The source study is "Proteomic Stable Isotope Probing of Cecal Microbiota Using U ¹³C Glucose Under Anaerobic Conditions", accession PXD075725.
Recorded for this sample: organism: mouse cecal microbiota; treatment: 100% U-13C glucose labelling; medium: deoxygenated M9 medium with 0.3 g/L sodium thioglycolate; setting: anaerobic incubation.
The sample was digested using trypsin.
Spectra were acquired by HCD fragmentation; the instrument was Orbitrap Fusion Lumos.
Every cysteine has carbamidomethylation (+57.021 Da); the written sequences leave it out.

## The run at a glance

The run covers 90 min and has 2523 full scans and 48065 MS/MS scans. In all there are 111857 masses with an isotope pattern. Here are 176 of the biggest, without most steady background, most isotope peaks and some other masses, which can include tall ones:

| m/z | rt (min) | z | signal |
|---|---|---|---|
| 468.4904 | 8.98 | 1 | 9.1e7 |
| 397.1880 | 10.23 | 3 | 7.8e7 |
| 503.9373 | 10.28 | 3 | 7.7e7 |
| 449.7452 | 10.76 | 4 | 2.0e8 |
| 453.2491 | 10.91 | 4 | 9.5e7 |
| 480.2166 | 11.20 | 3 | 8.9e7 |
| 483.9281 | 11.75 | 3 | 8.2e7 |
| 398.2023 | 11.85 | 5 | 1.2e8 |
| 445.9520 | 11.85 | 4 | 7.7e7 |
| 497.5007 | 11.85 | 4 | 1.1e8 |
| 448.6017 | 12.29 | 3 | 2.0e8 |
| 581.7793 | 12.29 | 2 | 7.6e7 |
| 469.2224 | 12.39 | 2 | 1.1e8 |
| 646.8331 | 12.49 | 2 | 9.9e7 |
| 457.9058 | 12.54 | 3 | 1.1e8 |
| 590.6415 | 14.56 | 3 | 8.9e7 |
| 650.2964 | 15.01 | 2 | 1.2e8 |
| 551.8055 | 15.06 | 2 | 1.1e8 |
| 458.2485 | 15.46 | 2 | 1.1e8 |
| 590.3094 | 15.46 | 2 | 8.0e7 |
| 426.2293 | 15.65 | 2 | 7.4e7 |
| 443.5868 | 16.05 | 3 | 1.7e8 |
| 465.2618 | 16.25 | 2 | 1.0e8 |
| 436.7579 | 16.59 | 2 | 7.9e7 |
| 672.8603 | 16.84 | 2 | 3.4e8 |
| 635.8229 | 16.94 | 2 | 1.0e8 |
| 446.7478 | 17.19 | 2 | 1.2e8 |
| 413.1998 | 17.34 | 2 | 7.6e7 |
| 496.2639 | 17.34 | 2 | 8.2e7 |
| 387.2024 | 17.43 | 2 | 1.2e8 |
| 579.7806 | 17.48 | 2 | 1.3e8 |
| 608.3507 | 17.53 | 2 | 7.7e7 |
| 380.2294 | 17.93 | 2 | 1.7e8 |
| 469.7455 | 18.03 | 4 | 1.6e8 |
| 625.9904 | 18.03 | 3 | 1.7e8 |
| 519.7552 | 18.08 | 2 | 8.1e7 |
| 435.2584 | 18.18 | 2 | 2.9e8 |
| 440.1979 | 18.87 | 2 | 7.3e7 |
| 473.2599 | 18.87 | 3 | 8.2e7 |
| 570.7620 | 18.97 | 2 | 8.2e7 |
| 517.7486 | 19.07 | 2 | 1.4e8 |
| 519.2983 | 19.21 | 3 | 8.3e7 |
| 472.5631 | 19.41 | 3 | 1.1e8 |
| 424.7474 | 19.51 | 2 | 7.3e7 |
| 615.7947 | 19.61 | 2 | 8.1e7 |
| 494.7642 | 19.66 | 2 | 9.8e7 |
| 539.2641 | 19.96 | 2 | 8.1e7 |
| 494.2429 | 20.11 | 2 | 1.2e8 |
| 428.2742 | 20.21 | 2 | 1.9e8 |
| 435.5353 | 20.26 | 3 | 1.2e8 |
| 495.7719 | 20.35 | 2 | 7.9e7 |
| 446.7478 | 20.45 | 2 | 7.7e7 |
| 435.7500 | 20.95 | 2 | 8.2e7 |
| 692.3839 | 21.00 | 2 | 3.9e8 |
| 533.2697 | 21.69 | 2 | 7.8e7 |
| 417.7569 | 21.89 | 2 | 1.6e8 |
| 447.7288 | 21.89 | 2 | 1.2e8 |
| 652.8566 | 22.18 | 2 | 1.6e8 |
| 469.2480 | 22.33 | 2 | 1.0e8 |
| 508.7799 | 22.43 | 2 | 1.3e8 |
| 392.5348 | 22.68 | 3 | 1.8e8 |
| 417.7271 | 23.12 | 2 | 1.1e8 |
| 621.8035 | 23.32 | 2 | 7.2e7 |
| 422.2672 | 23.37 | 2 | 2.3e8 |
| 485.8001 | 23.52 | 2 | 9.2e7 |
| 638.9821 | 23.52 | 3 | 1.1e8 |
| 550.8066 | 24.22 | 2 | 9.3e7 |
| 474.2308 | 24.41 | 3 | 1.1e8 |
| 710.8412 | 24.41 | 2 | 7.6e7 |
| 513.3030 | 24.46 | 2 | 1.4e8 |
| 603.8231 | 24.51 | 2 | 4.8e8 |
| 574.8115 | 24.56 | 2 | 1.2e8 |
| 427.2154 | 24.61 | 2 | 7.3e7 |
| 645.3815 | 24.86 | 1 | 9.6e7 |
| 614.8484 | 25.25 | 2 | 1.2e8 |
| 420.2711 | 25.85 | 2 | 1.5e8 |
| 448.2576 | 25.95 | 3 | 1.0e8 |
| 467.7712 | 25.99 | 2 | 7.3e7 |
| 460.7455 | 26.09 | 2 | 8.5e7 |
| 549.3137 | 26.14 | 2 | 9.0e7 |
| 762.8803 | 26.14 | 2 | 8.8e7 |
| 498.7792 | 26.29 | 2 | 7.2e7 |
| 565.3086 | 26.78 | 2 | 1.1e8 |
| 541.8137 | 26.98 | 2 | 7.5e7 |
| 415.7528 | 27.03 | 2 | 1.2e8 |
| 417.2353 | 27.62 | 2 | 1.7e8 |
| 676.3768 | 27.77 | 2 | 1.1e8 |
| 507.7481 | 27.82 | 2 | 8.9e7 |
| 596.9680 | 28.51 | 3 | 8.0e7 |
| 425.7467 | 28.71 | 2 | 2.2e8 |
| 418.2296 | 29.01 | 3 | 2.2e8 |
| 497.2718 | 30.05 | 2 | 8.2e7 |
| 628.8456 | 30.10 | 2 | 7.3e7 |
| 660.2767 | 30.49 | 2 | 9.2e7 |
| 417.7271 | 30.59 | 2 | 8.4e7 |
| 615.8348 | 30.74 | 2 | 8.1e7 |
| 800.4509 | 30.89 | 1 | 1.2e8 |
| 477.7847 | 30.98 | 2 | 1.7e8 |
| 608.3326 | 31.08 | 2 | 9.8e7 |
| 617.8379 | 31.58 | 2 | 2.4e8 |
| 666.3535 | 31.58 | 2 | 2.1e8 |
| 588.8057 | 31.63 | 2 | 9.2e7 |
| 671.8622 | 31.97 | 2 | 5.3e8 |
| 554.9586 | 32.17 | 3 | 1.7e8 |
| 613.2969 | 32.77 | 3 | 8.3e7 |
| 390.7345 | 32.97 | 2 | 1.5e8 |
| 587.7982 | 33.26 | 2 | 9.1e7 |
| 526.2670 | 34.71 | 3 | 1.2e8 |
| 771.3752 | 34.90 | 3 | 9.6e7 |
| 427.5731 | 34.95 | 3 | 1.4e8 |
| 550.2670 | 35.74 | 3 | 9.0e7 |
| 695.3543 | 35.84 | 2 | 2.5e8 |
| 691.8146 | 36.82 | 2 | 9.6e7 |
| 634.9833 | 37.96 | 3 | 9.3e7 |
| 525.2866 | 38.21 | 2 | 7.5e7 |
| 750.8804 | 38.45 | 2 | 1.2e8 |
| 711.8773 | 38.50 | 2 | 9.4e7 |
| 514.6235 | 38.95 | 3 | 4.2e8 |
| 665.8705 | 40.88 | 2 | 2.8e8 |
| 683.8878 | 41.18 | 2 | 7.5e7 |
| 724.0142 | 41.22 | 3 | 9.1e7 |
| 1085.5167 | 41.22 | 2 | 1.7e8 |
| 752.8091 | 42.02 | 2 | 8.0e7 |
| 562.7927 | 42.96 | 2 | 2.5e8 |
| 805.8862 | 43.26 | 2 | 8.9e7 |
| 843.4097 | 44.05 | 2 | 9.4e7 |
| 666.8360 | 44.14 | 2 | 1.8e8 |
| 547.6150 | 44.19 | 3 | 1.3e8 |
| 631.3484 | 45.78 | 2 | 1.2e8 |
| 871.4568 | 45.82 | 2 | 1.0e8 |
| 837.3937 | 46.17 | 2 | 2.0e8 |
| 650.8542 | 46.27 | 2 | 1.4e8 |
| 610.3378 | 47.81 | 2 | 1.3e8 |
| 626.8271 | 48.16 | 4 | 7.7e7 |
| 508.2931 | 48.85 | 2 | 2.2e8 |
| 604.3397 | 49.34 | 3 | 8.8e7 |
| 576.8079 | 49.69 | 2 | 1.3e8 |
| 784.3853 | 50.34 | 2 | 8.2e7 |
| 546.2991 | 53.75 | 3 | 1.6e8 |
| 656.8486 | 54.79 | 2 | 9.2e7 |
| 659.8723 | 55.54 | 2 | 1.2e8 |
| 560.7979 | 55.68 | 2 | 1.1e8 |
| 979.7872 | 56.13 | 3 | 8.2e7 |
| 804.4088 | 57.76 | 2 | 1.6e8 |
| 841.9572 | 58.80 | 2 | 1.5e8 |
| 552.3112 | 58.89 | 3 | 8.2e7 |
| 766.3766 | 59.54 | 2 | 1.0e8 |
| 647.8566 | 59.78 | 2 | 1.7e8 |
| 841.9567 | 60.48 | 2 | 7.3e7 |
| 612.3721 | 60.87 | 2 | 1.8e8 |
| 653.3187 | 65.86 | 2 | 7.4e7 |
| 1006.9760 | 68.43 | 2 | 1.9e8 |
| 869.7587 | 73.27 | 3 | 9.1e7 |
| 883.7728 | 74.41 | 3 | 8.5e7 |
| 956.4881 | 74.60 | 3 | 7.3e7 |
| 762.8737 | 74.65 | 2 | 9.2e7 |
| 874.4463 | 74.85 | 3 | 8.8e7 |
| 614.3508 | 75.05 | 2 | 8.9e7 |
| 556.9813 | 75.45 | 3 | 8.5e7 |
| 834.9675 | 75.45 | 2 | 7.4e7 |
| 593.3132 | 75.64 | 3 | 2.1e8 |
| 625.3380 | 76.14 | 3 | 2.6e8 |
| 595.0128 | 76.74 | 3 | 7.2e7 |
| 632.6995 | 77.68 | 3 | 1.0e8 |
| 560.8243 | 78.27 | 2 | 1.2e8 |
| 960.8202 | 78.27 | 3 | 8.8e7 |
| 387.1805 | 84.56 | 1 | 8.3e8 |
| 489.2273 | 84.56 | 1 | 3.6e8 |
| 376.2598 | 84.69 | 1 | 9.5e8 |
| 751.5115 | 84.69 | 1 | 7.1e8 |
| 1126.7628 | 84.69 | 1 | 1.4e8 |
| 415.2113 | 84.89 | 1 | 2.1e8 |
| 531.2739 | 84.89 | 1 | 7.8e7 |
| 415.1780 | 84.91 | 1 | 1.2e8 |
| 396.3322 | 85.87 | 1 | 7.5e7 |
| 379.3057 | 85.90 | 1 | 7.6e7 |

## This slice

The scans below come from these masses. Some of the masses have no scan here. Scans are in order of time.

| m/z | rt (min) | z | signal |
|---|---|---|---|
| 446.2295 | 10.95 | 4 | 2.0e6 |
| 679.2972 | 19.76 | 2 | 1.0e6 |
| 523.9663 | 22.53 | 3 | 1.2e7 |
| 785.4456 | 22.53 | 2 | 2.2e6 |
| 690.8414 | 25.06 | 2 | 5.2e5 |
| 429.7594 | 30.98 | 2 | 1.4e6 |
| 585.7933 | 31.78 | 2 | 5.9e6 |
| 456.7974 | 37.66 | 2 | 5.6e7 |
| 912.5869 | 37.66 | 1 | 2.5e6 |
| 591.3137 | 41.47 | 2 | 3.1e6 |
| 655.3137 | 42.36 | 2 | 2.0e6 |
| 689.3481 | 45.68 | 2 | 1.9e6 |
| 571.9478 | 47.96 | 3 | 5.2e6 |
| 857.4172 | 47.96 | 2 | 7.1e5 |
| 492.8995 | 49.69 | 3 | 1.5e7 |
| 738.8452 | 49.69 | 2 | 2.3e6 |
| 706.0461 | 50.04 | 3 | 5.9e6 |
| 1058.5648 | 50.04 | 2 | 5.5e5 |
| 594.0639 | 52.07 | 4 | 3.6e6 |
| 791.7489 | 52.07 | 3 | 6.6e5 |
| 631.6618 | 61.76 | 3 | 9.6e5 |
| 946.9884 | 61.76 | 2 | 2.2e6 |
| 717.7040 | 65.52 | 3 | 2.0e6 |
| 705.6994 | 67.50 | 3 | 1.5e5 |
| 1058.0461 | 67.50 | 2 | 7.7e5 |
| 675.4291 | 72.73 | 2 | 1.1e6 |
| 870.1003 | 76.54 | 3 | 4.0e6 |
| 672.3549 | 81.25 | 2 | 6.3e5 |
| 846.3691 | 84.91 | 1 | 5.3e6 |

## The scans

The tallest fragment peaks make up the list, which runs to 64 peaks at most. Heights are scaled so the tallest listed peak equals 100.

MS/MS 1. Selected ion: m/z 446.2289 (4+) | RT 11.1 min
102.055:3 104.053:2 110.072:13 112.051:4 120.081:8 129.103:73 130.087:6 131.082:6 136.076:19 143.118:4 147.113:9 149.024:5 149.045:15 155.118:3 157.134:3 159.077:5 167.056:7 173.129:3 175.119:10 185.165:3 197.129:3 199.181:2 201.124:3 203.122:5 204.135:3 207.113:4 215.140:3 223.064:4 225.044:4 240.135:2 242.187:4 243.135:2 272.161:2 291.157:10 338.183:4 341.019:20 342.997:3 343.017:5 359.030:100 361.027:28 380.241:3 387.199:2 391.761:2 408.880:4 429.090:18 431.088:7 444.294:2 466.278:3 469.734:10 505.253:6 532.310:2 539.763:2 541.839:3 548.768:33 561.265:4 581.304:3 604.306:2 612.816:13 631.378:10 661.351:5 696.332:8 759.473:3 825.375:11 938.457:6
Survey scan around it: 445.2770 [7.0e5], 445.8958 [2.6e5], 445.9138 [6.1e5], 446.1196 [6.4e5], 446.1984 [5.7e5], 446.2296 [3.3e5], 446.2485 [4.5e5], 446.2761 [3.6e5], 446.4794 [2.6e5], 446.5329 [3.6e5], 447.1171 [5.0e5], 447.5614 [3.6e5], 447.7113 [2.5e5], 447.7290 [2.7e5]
Shortlist: unassigned

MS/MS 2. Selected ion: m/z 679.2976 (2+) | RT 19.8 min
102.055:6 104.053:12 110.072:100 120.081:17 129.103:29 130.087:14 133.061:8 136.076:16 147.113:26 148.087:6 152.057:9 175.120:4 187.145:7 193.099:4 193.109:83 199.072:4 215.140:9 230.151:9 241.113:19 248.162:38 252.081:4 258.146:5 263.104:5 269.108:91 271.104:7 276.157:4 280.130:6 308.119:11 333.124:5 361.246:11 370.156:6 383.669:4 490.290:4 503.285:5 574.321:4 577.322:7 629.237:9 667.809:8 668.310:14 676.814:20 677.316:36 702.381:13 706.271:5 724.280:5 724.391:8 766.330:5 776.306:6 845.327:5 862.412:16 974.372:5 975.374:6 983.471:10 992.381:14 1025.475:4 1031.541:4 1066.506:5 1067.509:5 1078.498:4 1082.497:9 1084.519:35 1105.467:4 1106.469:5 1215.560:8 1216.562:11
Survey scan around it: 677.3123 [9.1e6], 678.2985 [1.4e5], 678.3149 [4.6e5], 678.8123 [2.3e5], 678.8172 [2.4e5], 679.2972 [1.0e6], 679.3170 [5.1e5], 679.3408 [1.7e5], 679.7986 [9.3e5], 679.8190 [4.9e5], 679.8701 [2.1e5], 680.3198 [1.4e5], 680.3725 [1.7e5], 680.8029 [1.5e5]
Shortlist:
1) AGM[Oxidation]GYCGAANIEK, 99%
Fragment ions: 102.055: Imm-E, 104.053: Imm-M, 129.103: y1-H2O, 130.087: y1-NH3, 136.076: Imm-Y, 147.113: y1, 258.146: y2-H2O, 276.157: y2, 333.124: b4, 503.285: y4, 574.321: y5, 702.381: y7, 862.412: y8, 1025.475: y9, 1082.497: y10

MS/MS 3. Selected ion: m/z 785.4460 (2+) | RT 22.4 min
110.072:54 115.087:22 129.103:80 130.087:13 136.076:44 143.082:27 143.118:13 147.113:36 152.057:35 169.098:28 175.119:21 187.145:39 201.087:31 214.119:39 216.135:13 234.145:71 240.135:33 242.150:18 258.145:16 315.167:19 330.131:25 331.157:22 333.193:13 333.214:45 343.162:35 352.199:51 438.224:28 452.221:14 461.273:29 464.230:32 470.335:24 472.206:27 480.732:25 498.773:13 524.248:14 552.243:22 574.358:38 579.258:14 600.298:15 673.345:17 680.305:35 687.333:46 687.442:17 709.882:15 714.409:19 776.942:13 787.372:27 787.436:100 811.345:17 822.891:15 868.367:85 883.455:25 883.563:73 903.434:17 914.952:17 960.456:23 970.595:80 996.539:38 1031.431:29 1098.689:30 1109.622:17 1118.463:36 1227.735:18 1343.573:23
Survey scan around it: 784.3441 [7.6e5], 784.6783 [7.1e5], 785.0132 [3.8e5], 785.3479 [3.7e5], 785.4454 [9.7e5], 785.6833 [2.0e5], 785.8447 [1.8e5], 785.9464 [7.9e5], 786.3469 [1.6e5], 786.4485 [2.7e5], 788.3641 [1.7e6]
Shortlist:
1) AAAEEKSPVILQVSK, 99%
Fragment ions: 115.087: a2, 129.103: y1-H2O, 130.087: y1-NH3, 143.082: b2, 147.113: y1, 201.087: int. AE, 214.119: b3, 216.135: y2-H2O, 234.145: y2, 240.135: int. EK-H2O, 242.150: int. LQ, 258.145: int. EK, 315.167: a4, 330.131: int. AEE, 333.214: y3, 343.162: b4, 461.273: y4, 472.206: b5, 498.773: b10^2, 574.358: y5, 600.298: b6, 687.333: b7, 687.442: y6, 714.409: y13^2, 776.942: parent-NH3^2, 883.455: b9, 883.563: y8, 970.595: y9, 996.539: b10, 1098.689: y10, 1109.622: b11, 1227.735: y11

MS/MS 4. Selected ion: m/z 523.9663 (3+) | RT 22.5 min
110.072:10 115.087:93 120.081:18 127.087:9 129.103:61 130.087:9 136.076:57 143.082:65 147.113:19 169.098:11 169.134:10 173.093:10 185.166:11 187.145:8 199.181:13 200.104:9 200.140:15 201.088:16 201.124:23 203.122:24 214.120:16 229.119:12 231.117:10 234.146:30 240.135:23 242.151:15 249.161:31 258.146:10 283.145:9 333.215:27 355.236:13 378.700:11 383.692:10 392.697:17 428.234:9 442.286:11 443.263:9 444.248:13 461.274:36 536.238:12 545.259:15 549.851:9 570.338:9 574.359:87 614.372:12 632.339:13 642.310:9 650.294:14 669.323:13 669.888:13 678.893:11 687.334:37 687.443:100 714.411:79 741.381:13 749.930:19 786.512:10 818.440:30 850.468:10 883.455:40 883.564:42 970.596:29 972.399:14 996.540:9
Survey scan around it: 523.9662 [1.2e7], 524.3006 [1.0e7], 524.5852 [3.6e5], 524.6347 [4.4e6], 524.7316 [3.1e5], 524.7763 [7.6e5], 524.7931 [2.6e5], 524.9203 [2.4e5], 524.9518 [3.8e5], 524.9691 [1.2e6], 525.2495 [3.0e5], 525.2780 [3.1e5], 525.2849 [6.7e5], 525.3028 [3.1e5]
Same neutral mass as scan 3, in a different charge state and at about the same time. The peaks in common include scan 3's y2, y3, y4, y5, y6, y8, y9 and y13^2.
Shortlist:
1) AAAEEKSPVILQVSK, 99%
Fragment ions: 115.087: a2, 129.103: y1-H2O, 130.087: y1-NH3, 143.082: b2, 147.113: y1, 173.093: int. AE-CO, 201.088: int. AE, 214.120: b3, 234.146: y2, 240.135: int. EK-H2O, 242.151: int. LQ, 258.146: int. EK, 333.215: y3, 355.236: int. ILQ, 383.692: b8-H2O^2, 392.697: b8^2, 442.286: y8^2, 443.263: y4-H2O, 444.248: y4-NH3, 461.274: y4, 549.851: y10^2, 574.359: y5, 614.372: y11^2, 669.323: b7-H2O, 669.888: y12-H2O^2, 678.893: y12^2, 687.334: b7, 687.443: y6, 714.411: y13^2, 749.930: y14^2, 786.512: y7, 883.455: b9, 883.564: y8, 970.596: y9, 996.540: b10

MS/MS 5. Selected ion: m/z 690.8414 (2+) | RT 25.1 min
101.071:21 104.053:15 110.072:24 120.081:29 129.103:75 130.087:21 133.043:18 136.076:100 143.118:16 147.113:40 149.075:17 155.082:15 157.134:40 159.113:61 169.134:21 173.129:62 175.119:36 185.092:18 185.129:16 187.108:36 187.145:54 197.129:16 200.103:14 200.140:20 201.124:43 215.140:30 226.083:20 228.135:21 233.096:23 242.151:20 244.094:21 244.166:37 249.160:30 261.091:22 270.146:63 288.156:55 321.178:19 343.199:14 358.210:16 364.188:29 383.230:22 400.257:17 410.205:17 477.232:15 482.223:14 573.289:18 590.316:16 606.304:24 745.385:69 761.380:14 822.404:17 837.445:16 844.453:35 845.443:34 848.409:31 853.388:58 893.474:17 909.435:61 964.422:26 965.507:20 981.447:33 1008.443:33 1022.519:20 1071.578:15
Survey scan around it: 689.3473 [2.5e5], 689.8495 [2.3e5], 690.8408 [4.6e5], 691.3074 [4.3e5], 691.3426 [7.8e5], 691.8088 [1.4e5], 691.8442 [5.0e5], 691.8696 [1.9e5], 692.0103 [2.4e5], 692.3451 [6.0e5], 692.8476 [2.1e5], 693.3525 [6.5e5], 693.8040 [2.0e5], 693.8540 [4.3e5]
Shortlist:
1) ENATGAFQQISSK, 90%
Fragment ions: 101.071: Imm-Q, 120.081: Imm-F, 129.103: y1-H2O, 130.087: y1-NH3, 147.113: y1, 226.083: b2-H2O, 244.094: b2, 321.178: y3, 837.445: y7, 965.507: y9

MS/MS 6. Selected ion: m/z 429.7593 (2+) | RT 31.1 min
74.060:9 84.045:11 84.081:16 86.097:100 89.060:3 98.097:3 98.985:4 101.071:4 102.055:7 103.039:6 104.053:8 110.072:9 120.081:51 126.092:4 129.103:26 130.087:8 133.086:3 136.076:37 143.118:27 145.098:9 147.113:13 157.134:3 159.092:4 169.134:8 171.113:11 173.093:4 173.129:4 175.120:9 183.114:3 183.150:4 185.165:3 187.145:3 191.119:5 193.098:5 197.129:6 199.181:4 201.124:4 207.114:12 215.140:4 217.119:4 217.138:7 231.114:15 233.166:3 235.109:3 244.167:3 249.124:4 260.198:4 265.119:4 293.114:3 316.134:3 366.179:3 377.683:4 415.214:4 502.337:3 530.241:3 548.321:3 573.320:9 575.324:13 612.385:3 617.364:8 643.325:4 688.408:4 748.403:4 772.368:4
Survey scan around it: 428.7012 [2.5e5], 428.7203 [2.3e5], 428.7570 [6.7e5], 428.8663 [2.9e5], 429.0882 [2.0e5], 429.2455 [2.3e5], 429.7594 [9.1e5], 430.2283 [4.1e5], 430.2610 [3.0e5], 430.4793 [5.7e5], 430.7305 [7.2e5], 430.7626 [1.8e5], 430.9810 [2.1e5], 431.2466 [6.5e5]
Shortlist:
1) AVIPSMIK, 85%
2) none of these, 15%
Fragment ions: 84.081: Imm-K-NH3, 86.097: Imm-L/I, 104.053: Imm-M, 129.103: y1-H2O, 130.087: y1-NH3, 143.118: a2, 147.113: y1, 171.113: b2, 260.198: y2, 316.134: int. PSM, 575.324: y5, 688.408: y6

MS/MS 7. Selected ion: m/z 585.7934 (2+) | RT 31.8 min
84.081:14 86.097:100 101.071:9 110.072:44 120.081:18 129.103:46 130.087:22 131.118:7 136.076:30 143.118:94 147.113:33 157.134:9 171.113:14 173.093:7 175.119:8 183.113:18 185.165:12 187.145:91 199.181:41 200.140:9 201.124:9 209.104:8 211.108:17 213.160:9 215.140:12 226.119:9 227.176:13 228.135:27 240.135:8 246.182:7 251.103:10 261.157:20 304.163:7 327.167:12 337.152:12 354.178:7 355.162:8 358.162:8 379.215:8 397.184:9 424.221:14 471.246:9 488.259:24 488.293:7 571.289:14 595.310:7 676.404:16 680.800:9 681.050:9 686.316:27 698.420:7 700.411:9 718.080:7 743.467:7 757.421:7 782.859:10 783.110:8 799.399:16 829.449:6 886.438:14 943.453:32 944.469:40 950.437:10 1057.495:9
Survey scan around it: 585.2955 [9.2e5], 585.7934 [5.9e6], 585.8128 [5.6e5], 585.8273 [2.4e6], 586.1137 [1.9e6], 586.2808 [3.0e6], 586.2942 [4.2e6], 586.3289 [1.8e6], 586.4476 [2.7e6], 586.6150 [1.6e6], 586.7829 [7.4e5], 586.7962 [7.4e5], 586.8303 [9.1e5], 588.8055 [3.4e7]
Shortlist:
1) LNGSIDFYNK, 99%
Fragment ions: 84.081: Imm-K-NH3, 86.097: Imm-L/I, 120.081: Imm-F, 129.103: y1-H2O, 130.087: y1-NH3, 136.076: Imm-Y, 147.113: y1, 200.140: a2, 211.108: b2-NH3, 228.135: b2, 261.157: y2, 354.178: b4-H2O, 355.162: b4-NH3, 424.221: y3, 571.289: y4, 686.316: y5, 799.399: y6, 886.438: y7, 943.453: y8, 1057.495: y9

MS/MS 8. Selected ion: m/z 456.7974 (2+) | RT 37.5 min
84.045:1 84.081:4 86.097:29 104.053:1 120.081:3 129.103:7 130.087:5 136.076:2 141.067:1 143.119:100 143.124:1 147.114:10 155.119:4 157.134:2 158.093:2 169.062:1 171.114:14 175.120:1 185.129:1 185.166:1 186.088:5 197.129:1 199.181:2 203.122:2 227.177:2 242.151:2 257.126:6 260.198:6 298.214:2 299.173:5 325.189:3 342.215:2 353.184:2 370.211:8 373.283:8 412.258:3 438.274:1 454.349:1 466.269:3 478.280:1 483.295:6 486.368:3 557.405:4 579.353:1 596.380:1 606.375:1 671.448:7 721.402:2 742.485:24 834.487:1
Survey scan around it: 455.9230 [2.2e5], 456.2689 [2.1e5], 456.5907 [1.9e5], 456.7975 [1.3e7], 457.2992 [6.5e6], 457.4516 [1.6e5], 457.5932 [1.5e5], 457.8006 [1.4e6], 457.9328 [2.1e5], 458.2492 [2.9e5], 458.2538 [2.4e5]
Shortlist:
1) GIANAILIK, 99%
Fragment ions: 84.081: Imm-K-NH3, 86.097: Imm-L/I, 129.103: y1-H2O, 130.087: y1-NH3, 143.119: a2, 147.114: y1, 157.134: int. IA-CO, 158.093: int. AN-CO, 171.114: b2, 185.129: int. IA, 186.088: int. AN, 199.181: int. IL-CO, 227.177: int. IL, 242.151: b3, 257.126: int. ANA, 260.198: y2, 298.214: int. AIL, 299.173: int. IAN, 370.211: int. IANA, 373.283: y3, 412.258: int. NAIL, 486.368: y4, 557.405: y5, 671.448: y6, 742.485: y7

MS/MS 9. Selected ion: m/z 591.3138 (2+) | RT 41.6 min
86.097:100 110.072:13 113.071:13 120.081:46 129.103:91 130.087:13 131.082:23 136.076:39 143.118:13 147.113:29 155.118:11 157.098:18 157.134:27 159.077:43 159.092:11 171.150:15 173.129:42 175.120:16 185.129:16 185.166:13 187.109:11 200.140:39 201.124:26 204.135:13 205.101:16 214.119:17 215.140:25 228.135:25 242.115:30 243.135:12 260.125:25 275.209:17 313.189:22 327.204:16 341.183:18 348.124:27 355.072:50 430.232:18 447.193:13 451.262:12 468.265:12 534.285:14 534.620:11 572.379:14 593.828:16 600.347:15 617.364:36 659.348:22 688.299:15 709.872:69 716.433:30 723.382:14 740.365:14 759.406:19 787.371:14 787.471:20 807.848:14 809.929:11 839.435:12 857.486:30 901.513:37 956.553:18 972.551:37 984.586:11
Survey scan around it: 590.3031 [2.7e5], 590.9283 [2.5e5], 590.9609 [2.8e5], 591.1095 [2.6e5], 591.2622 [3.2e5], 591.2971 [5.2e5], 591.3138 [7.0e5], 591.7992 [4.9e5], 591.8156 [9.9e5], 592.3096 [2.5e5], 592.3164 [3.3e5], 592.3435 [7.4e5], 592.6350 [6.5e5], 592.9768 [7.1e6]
Shortlist:
1) TGIAVFYPEGK, 99%
Fragment ions: 86.097: Imm-L/I, 120.081: Imm-F, 129.103: y1-H2O, 130.087: y1-NH3, 131.082: a2, 136.076: Imm-Y, 147.113: y1, 159.077: b2, 187.109: y2-NH3, 204.135: y2, 430.232: y4, 447.193: int. YPEG, 740.365: y6, 839.435: y7

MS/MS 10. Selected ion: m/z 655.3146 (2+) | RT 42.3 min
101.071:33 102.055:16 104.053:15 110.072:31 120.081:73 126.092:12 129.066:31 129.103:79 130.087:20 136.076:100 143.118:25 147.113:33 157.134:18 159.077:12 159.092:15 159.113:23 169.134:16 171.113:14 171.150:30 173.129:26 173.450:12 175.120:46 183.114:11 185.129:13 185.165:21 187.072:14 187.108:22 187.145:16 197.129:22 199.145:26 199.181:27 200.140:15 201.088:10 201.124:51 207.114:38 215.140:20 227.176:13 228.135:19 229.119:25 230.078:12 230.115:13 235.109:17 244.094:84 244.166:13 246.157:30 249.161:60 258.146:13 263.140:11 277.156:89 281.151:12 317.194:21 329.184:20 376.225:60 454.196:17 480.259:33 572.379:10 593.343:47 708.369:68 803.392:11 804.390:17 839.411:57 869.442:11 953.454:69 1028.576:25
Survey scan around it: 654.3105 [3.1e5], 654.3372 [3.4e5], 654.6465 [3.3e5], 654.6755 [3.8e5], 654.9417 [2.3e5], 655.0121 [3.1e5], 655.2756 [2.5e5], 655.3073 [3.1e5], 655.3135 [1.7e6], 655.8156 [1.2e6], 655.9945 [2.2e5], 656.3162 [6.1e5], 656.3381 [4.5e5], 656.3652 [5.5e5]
Shortlist:
1) GADLNMDLYAAR, 99%
Fragment ions: 101.071: a2, 104.053: Imm-M, 129.066: b2, 136.076: Imm-Y, 175.120: y1, 244.094: b3, 246.157: y2, 317.194: y3, 454.196: b5-NH3, 480.259: y4, 593.343: y5, 708.369: y6, 839.411: y7, 953.454: y8

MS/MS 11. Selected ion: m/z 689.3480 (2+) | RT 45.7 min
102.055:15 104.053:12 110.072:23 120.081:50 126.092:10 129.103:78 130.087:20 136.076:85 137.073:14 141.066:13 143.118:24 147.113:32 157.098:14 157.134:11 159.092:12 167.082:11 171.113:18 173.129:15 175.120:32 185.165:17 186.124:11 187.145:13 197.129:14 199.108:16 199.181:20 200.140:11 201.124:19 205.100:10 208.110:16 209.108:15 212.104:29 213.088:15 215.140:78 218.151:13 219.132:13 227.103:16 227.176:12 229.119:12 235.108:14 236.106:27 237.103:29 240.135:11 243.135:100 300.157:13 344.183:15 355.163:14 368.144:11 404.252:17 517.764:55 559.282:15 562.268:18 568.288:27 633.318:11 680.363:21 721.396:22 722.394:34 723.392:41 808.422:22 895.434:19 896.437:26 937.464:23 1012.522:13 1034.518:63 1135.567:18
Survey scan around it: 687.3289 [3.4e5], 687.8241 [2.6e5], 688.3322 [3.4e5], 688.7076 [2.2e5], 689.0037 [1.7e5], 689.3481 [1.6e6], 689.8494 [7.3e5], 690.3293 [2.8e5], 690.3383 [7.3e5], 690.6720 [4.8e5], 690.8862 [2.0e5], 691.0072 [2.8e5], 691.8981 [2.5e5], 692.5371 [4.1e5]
Shortlist:
1) LETPEQFESGLK, 99%
Fragment ions: 102.055: Imm-E, 120.081: Imm-F, 129.103: y1-H2O, 130.087: y1-NH3, 147.113: y1, 215.140: a2, 243.135: b2, 344.183: b3, 355.163: int. PEQ, 404.252: y4, 517.764: y9^2, 559.282: y10-H2O^2, 568.288: y10^2, 680.363: y6, 808.422: y7, 937.464: y8, 1034.518: y9, 1135.567: y10

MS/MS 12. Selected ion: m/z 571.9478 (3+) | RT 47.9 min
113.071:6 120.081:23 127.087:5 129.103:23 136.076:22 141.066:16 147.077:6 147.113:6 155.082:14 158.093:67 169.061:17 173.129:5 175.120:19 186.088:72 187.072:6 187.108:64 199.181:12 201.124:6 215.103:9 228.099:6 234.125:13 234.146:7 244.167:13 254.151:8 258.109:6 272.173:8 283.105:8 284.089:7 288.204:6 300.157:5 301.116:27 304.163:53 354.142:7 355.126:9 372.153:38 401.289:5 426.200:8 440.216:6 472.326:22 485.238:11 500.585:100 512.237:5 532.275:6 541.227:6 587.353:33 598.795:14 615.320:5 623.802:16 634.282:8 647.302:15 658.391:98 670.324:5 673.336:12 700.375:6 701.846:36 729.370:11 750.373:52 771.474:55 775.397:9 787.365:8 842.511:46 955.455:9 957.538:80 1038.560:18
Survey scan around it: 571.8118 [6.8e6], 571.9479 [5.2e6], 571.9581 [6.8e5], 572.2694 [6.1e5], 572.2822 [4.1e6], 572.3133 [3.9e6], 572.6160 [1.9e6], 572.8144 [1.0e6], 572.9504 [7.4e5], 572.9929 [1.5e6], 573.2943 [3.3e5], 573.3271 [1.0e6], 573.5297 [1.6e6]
Shortlist:
1) DVPGVGDDALKDLDER, 99%
Fragment ions: 158.093: y1-NH3, 175.120: y1, 187.108: a2, 215.103: b2, 254.151: int. VPG, 300.157: int. DAL, 304.163: y2, 426.200: int. PGVGD, 500.585: y14^3, 532.275: y4, 541.227: int. PGVGDD, 623.802: y11^2, 647.302: y5, 673.336: y12^2, 701.846: y13^2, 750.373: y14^2, 775.397: y6
Probable second peptide in the scan: NADALADALIR (2+, m/z 571.81): 186.088: b2, 288.204: y2, 301.116: b3, 372.153: b4, 401.289: y3, 472.326: y4, 485.238: b5, 587.353: y5, 658.391: y6, 771.474: y7, 842.511: y8, 957.538: y9

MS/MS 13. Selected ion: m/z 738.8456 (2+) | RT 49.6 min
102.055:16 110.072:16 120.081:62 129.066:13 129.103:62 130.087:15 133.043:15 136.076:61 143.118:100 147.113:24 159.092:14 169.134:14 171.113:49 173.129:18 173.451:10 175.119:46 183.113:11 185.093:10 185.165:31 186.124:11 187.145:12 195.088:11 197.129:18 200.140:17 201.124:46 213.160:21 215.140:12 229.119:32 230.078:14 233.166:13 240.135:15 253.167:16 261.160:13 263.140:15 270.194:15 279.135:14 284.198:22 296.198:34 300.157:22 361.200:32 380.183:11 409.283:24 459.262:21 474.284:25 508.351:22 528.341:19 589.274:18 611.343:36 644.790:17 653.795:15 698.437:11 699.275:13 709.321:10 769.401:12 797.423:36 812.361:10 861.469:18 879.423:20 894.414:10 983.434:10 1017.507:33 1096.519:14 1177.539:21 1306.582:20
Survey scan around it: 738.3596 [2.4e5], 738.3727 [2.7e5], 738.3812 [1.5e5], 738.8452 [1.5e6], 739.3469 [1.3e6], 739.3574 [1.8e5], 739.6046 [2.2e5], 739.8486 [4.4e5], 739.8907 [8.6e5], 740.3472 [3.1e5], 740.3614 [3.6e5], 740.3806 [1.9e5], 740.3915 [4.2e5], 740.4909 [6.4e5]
Shortlist:
1) AVECGYWHLWR, 99%
Fragment ions: 102.055: Imm-E, 110.072: Imm-H, 133.043: Imm-C(cam), 136.076: Imm-Y, 143.118: a2, 159.092: Imm-W, 171.113: b2, 175.119: y1, 300.157: b3, 361.200: y2, 474.284: y3, 589.274: y8^2, 611.343: y4, 644.790: y9-H2O^2, 653.795: y9^2, 797.423: y5, 1017.507: y7, 1177.539: y8, 1306.582: y9

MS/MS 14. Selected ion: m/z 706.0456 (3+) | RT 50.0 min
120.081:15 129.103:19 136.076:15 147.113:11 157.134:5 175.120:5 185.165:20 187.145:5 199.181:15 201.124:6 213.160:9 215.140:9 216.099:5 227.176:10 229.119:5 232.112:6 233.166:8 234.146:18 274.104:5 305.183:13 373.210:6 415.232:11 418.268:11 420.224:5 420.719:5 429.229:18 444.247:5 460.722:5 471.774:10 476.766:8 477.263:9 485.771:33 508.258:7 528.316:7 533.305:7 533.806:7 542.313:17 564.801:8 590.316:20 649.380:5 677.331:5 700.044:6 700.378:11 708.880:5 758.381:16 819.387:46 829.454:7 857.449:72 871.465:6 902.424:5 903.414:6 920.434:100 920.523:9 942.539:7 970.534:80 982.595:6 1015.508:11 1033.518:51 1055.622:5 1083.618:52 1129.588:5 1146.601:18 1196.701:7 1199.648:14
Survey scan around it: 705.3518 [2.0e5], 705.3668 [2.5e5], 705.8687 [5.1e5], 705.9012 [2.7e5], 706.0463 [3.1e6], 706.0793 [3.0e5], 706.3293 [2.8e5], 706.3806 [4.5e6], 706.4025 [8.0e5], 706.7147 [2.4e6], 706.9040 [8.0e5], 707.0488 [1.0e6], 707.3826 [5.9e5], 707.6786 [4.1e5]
Shortlist:
1) LDRNTTGVLLLTNDGDLASK, 95%
Fragment ions: 129.103: y1-H2O, 147.113: y1, 185.165: int. VL-CO, 187.145: int. LT-CO, 199.181: int. LL-CO, 201.124: a2, 213.160: int. VL, 215.140: int. LT, 216.099: int. NT, 227.176: int. LL, 229.119: b2, 234.146: y2, 305.183: y3, 418.268: y4, 420.224: b8-H2O^2, 420.719: b8-NH3^2, 429.229: b8^2, 460.722: y9^2, 476.766: b9-H2O^2, 477.263: b9-NH3^2, 485.771: b9^2, 508.258: y10-H2O^2, 533.305: b10-H2O^2, 533.806: b10-NH3^2, 542.313: b10^2, 564.801: y11-H2O^2, 590.316: y6, 649.380: b12^2, 700.044: parent-H2O^3, 700.378: parent-NH3^3, 758.381: b7, 819.387: y8, 829.454: a8, 857.449: b8, 902.424: y9-H2O, 903.414: y9-NH3, 920.434: y9, 942.539: a9, 970.534: b9, 1015.508: y10-H2O, 1033.518: y10, 1055.622: a10, 1083.618: b10, 1146.601: y11, 1196.701: b11

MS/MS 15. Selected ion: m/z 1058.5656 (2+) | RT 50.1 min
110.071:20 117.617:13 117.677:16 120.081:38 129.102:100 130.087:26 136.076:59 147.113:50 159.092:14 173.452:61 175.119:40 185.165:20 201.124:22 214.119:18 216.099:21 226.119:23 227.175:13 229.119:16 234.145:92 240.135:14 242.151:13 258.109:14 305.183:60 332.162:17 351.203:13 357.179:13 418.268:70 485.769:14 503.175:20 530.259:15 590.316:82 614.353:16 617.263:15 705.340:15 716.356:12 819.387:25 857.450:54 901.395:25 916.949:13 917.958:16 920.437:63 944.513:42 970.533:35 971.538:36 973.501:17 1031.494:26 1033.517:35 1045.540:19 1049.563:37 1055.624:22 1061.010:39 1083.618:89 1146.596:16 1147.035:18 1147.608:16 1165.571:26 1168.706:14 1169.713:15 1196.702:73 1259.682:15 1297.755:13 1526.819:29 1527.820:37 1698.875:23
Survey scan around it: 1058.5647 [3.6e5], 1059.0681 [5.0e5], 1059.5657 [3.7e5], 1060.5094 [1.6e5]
Same neutral mass as scan 14, at another charge and at about the same time. Recurring here: scan 14's y2, y3, y4, y6, y8, y9, y10 and y11.
Shortlist:
1) LDRNTTGVLLLTNDGDLASK, 95%
Fragment ions: 129.102: y1-H2O, 130.087: y1-NH3, 147.113: y1, 201.124: a2, 216.099: int. NT, 227.175: int. LL, 229.119: b2, 234.145: y2, 305.183: y3, 357.179: int. GDLA, 418.268: y4, 590.316: y6, 705.340: y7, 819.387: y8, 857.450: b8, 920.437: y9, 944.513: y18^2, 970.533: b9, 971.538: b9+i, 1033.517: y10, 1049.563: parent-H2O^2, 1055.624: a10, 1083.618: b10, 1146.596: y11, 1147.608: y11+i, 1168.706: a11, 1169.713: a11+i, 1196.702: b11, 1259.682: y12, 1297.755: b12, 1526.819: b14, 1527.820: b14+i, 1698.875: b16

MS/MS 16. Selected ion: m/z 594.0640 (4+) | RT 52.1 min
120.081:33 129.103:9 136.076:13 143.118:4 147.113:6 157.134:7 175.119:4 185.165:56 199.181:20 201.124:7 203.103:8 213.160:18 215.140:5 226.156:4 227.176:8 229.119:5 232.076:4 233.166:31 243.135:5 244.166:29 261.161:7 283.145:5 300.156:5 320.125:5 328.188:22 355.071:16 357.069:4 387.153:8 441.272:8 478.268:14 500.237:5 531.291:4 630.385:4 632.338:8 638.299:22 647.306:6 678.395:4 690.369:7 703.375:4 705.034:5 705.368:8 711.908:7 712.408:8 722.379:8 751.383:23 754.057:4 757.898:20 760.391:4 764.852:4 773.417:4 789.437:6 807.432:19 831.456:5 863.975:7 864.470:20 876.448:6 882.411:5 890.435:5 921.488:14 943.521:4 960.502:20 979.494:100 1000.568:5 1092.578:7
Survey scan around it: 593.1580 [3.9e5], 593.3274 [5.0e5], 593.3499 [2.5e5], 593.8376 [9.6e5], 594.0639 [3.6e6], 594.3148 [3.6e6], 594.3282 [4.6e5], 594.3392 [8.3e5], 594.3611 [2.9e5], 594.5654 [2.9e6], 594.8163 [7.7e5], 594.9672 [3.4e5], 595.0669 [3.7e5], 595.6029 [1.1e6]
Shortlist:
1) LFGDVDIVASSKDKNYTYIPK, 90%
Fragment ions: 120.081: Imm-F, 129.103: y1-H2O, 136.076: Imm-Y, 147.113: y1, 226.156: y2-H2O, 233.166: a2, 244.166: y2, 261.161: b2, 320.125: int. FGD, 328.188: int. VDI, 387.153: int. GDVD, 647.306: b6, 705.034: y19^3, 705.368: y19^3+i, 722.379: y12^2, 754.057: y20^3, 757.898: y13^2, 760.391: b7, 807.432: y14^2, 863.975: y15^2, 921.488: y16^2

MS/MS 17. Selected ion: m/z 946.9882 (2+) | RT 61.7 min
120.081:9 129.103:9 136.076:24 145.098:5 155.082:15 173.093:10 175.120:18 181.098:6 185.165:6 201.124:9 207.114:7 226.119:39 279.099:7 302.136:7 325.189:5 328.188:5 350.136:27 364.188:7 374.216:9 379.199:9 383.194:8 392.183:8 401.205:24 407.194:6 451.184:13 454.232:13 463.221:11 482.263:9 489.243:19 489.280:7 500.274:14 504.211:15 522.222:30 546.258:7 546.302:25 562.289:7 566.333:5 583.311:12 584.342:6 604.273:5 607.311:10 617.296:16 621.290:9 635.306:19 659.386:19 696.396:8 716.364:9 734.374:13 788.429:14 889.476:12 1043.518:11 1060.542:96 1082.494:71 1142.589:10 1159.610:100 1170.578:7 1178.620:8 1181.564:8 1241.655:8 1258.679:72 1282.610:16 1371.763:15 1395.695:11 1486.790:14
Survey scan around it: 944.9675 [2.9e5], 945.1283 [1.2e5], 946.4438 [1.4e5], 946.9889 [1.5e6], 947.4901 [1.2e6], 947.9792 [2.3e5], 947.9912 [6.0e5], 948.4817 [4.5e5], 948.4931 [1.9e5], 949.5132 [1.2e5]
Shortlist:
1) ATAYDIVVNGTELGGGSIR, 99%
Fragment ions: 136.076: Imm-Y, 145.098: a2, 155.082: b2-H2O, 173.093: b2, 175.120: y1, 201.124: int. SI, 226.119: b3-H2O, 279.099: int. YD, 328.188: int. DIV, 350.136: int. AYD, 379.199: a4, 392.183: int. YDI, 401.205: int. GTEL, 407.194: b4, 451.184: int. TAYD, 463.221: int. AYDI, 489.280: y5, 504.211: b5-H2O, 522.222: b5, 546.302: y6, 607.311: a6, 617.296: b6-H2O, 635.306: b6, 659.386: y7, 716.364: b7-H2O, 734.374: b7, 788.429: y8, 889.476: y9, 1043.518: y11-NH3, 1060.542: y11, 1142.589: y12-NH3, 1159.610: y12, 1241.655: y13-NH3, 1258.679: y13, 1371.763: y14, 1486.790: y15

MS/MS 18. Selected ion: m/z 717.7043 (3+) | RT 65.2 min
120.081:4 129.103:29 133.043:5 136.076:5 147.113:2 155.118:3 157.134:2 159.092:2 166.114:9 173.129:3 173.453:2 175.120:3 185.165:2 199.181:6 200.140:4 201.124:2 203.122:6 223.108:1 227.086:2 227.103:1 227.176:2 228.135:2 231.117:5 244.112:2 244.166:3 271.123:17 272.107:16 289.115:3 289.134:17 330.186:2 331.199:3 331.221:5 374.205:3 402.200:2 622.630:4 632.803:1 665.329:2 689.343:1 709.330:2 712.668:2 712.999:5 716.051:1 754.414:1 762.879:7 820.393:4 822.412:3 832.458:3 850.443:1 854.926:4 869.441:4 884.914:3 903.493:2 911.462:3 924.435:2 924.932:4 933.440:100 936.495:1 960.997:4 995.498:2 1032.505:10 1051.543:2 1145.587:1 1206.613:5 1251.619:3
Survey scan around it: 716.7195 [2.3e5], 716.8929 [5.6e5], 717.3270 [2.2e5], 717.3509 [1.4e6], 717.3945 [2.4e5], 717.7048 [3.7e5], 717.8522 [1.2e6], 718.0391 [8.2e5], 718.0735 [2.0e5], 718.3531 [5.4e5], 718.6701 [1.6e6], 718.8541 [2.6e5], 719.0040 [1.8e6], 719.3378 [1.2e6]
Shortlist:
1) VMVLSEAGIAEGFVTDEGAKK, 90%
Fragment ions: 120.081: Imm-F, 129.103: y1-H2O, 147.113: y1, 203.122: a2, 231.117: b2, 330.186: b3, 854.926: y17^2, 911.462: y18^2, 960.997: y19^2, 1051.543: y10, 1251.619: y12
Probable second peptide in the scan: SSNIYDYFLSPK (2+, m/z 717.35): 244.166: y2, 289.115: b3, 331.199: y3, 402.200: b4, 754.414: y6, 869.441: y7, 1032.505: y8, 1145.587: y9

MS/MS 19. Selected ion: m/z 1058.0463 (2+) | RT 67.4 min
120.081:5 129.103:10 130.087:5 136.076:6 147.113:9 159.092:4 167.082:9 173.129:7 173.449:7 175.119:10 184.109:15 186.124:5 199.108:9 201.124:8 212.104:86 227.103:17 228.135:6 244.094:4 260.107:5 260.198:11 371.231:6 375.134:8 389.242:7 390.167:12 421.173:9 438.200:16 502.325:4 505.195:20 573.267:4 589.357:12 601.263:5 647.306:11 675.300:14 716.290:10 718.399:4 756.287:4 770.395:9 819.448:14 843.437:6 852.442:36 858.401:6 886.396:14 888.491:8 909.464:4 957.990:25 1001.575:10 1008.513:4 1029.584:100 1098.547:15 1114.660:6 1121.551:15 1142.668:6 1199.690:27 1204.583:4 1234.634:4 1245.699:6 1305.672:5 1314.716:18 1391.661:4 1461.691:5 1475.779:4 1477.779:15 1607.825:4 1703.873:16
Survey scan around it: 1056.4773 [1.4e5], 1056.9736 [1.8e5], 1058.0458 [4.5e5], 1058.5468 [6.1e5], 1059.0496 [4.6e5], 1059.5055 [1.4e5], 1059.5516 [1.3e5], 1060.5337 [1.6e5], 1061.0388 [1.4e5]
Shortlist:
1) VTPNPEYDGLPITESIELK, 99%
Fragment ions: 129.103: y1-H2O, 130.087: y1-NH3, 136.076: Imm-Y, 147.113: y1, 173.129: a2, 184.109: int. PN-CO, 199.108: int. TP, 201.124: b2, 212.104: int. PN, 227.103: int. PE, 260.198: y2, 371.231: y3-H2O, 389.242: y3, 390.167: int. PEY, 438.200: int. PNPE, 502.325: y4, 505.195: int. PEYD, 589.357: y5, 601.263: int. PNPEY, 675.300: int. PEYDGL, 716.290: int. PNPEYD, 718.399: y6, 819.448: y7, 843.437: y15-H2O^2, 852.442: y15^2, 909.464: y16^2, 957.990: y17^2, 1008.513: y18^2, 1029.584: y9, 1142.668: y10, 1199.690: y11, 1314.716: y12, 1477.779: y13, 1703.873: y15

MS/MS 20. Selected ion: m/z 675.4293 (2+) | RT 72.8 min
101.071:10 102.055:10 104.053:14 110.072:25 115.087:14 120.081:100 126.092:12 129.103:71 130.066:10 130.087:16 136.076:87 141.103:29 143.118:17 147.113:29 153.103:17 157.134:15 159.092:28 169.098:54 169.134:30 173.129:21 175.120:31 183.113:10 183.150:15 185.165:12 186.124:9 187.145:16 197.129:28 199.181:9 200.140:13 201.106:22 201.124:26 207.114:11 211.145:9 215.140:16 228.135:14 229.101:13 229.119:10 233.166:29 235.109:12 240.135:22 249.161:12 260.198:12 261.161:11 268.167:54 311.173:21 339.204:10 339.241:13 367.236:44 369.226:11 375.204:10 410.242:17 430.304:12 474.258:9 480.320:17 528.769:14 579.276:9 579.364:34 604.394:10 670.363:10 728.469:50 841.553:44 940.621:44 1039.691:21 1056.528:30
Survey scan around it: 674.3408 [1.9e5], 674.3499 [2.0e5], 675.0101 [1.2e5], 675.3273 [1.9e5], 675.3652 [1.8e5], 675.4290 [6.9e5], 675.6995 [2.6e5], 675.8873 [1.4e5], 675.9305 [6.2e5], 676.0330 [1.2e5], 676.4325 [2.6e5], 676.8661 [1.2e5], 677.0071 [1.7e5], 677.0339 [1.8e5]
Shortlist:
1) AAPAVVLGQLGLLK, 99%
Fragment ions: 101.071: Imm-Q, 115.087: a2, 129.103: y1-H2O, 130.087: y1-NH3, 147.113: y1, 240.135: b3, 260.198: y2, 268.167: int. PAV, 311.173: b4, 339.204: int. APAV, 367.236: int. PAVV, 410.242: b5, 430.304: y4, 480.320: int. PAVVL, 604.394: y12^2, 728.469: y7, 841.553: y8, 940.621: y9, 1039.691: y10

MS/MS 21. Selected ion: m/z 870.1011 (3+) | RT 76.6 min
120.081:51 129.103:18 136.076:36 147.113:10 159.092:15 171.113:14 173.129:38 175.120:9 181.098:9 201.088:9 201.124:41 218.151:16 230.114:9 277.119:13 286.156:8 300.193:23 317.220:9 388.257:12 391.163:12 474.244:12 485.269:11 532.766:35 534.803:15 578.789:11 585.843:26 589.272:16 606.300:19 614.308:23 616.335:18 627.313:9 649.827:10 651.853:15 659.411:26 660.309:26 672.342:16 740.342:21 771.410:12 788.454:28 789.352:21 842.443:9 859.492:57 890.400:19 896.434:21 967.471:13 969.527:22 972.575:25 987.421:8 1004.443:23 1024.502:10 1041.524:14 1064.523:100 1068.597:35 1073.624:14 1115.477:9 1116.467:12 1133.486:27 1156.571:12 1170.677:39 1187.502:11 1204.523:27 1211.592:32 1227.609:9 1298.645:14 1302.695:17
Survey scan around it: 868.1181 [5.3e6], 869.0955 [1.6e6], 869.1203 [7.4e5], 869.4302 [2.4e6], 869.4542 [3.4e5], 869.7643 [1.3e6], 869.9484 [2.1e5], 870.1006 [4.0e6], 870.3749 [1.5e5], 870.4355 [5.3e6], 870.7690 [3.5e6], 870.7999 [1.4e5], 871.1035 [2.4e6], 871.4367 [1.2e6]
Shortlist:
1) LGMADAIVAGGAEAAVFPAGVGGFNSMK, 90%
Fragment ions: 120.081: Imm-F, 129.103: y1-H2O, 147.113: y1, 171.113: b2, 532.766: y11^2, 606.300: y12^2, 672.342: b7, 740.342: y7, 771.410: b8, 842.443: b9, 896.434: y9, 967.471: y10, 1064.523: y11, 1156.571: b13, 1211.592: y12, 1227.609: b14, 1298.645: b15

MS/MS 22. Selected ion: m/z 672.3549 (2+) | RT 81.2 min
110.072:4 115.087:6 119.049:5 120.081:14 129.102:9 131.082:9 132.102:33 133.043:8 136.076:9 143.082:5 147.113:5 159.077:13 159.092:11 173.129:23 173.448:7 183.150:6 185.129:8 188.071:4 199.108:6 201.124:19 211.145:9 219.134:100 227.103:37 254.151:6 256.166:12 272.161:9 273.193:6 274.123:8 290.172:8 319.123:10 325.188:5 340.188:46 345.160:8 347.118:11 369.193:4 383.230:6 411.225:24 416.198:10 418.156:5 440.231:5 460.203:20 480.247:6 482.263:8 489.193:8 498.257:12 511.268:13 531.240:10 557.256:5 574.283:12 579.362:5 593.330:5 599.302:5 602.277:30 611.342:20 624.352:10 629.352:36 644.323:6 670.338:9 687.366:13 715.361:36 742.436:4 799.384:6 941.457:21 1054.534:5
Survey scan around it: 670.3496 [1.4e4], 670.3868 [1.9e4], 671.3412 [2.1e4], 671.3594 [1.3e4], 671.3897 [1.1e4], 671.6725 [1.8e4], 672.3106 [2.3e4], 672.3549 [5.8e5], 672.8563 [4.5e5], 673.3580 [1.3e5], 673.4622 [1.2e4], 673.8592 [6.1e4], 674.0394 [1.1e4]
Shortlist:
1) AALCWLPELASL, 99%
Fragment ions: 115.087: a2, 131.082: int. AS-CO, 132.102: y1, 133.043: Imm-C(cam), 143.082: b2, 159.077: int. AS, 159.092: Imm-W, 183.150: int. LP-CO, 185.129: int. AL, 199.108: int. PE-CO, 201.124: y2-H2O, 211.145: int. LP, 219.134: y2, 227.103: int. PE, 256.166: b3, 272.161: y3-H2O, 274.123: int. LC, 290.172: y3, 319.123: int. CW-CO, 340.188: int. LPE, 345.160: int. ALC, 347.118: int. CW, 411.225: int. PELA, 416.198: b4, 460.203: int. LCW, 498.257: int. PELAS, 531.240: int. ALCW, 557.256: int. CWLP, 574.283: a5, 602.277: b5, 611.342: y6-H2O, 629.352: y6, 687.366: a6, 715.361: b6, 742.436: y7, 941.457: b8, 1054.534: b9

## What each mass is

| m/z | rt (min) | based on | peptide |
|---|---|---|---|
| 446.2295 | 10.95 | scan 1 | unassigned |
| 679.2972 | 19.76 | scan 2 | AGM[Oxidation]GYCGAANIEK |
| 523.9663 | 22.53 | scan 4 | AAAEEKSPVILQVSK |
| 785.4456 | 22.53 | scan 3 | AAAEEKSPVILQVSK |
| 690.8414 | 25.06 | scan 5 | ENATGAFQQISSK |
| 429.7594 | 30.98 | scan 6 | AVIPSMIK |
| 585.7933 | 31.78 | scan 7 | LNGSIDFYNK |
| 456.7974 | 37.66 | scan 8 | GIANAILIK |
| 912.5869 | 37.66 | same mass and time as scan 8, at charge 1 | GIANAILIK |
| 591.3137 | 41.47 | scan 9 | TGIAVFYPEGK |
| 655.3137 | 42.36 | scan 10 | GADLNMDLYAAR |
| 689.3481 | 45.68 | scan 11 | LETPEQFESGLK |
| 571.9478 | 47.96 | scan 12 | DVPGVGDDALKDLDER |
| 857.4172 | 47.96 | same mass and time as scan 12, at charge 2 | DVPGVGDDALKDLDER |
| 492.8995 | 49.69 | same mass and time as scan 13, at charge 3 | AVECGYWHLWR |
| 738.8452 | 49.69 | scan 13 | AVECGYWHLWR |
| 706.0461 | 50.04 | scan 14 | LDRNTTGVLLLTNDGDLASK |
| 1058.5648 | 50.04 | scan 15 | LDRNTTGVLLLTNDGDLASK |
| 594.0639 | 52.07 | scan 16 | LFGDVDIVASSKDKNYTYIPK |
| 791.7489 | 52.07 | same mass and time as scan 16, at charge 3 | LFGDVDIVASSKDKNYTYIPK |
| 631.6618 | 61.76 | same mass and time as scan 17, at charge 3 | ATAYDIVVNGTELGGGSIR |
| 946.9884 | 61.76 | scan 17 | ATAYDIVVNGTELGGGSIR |
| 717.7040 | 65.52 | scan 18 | VMVLSEAGIAEGFVTDEGAKK |
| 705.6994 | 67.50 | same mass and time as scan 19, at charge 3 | VTPNPEYDGLPITESIELK |
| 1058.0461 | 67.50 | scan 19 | VTPNPEYDGLPITESIELK |
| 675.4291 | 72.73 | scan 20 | AAPAVVLGQLGLLK |
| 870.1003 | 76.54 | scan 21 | LGMADAIVAGGAEAAVFPAGVGGFNSMK |
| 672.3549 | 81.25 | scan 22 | AALCWLPELASL |
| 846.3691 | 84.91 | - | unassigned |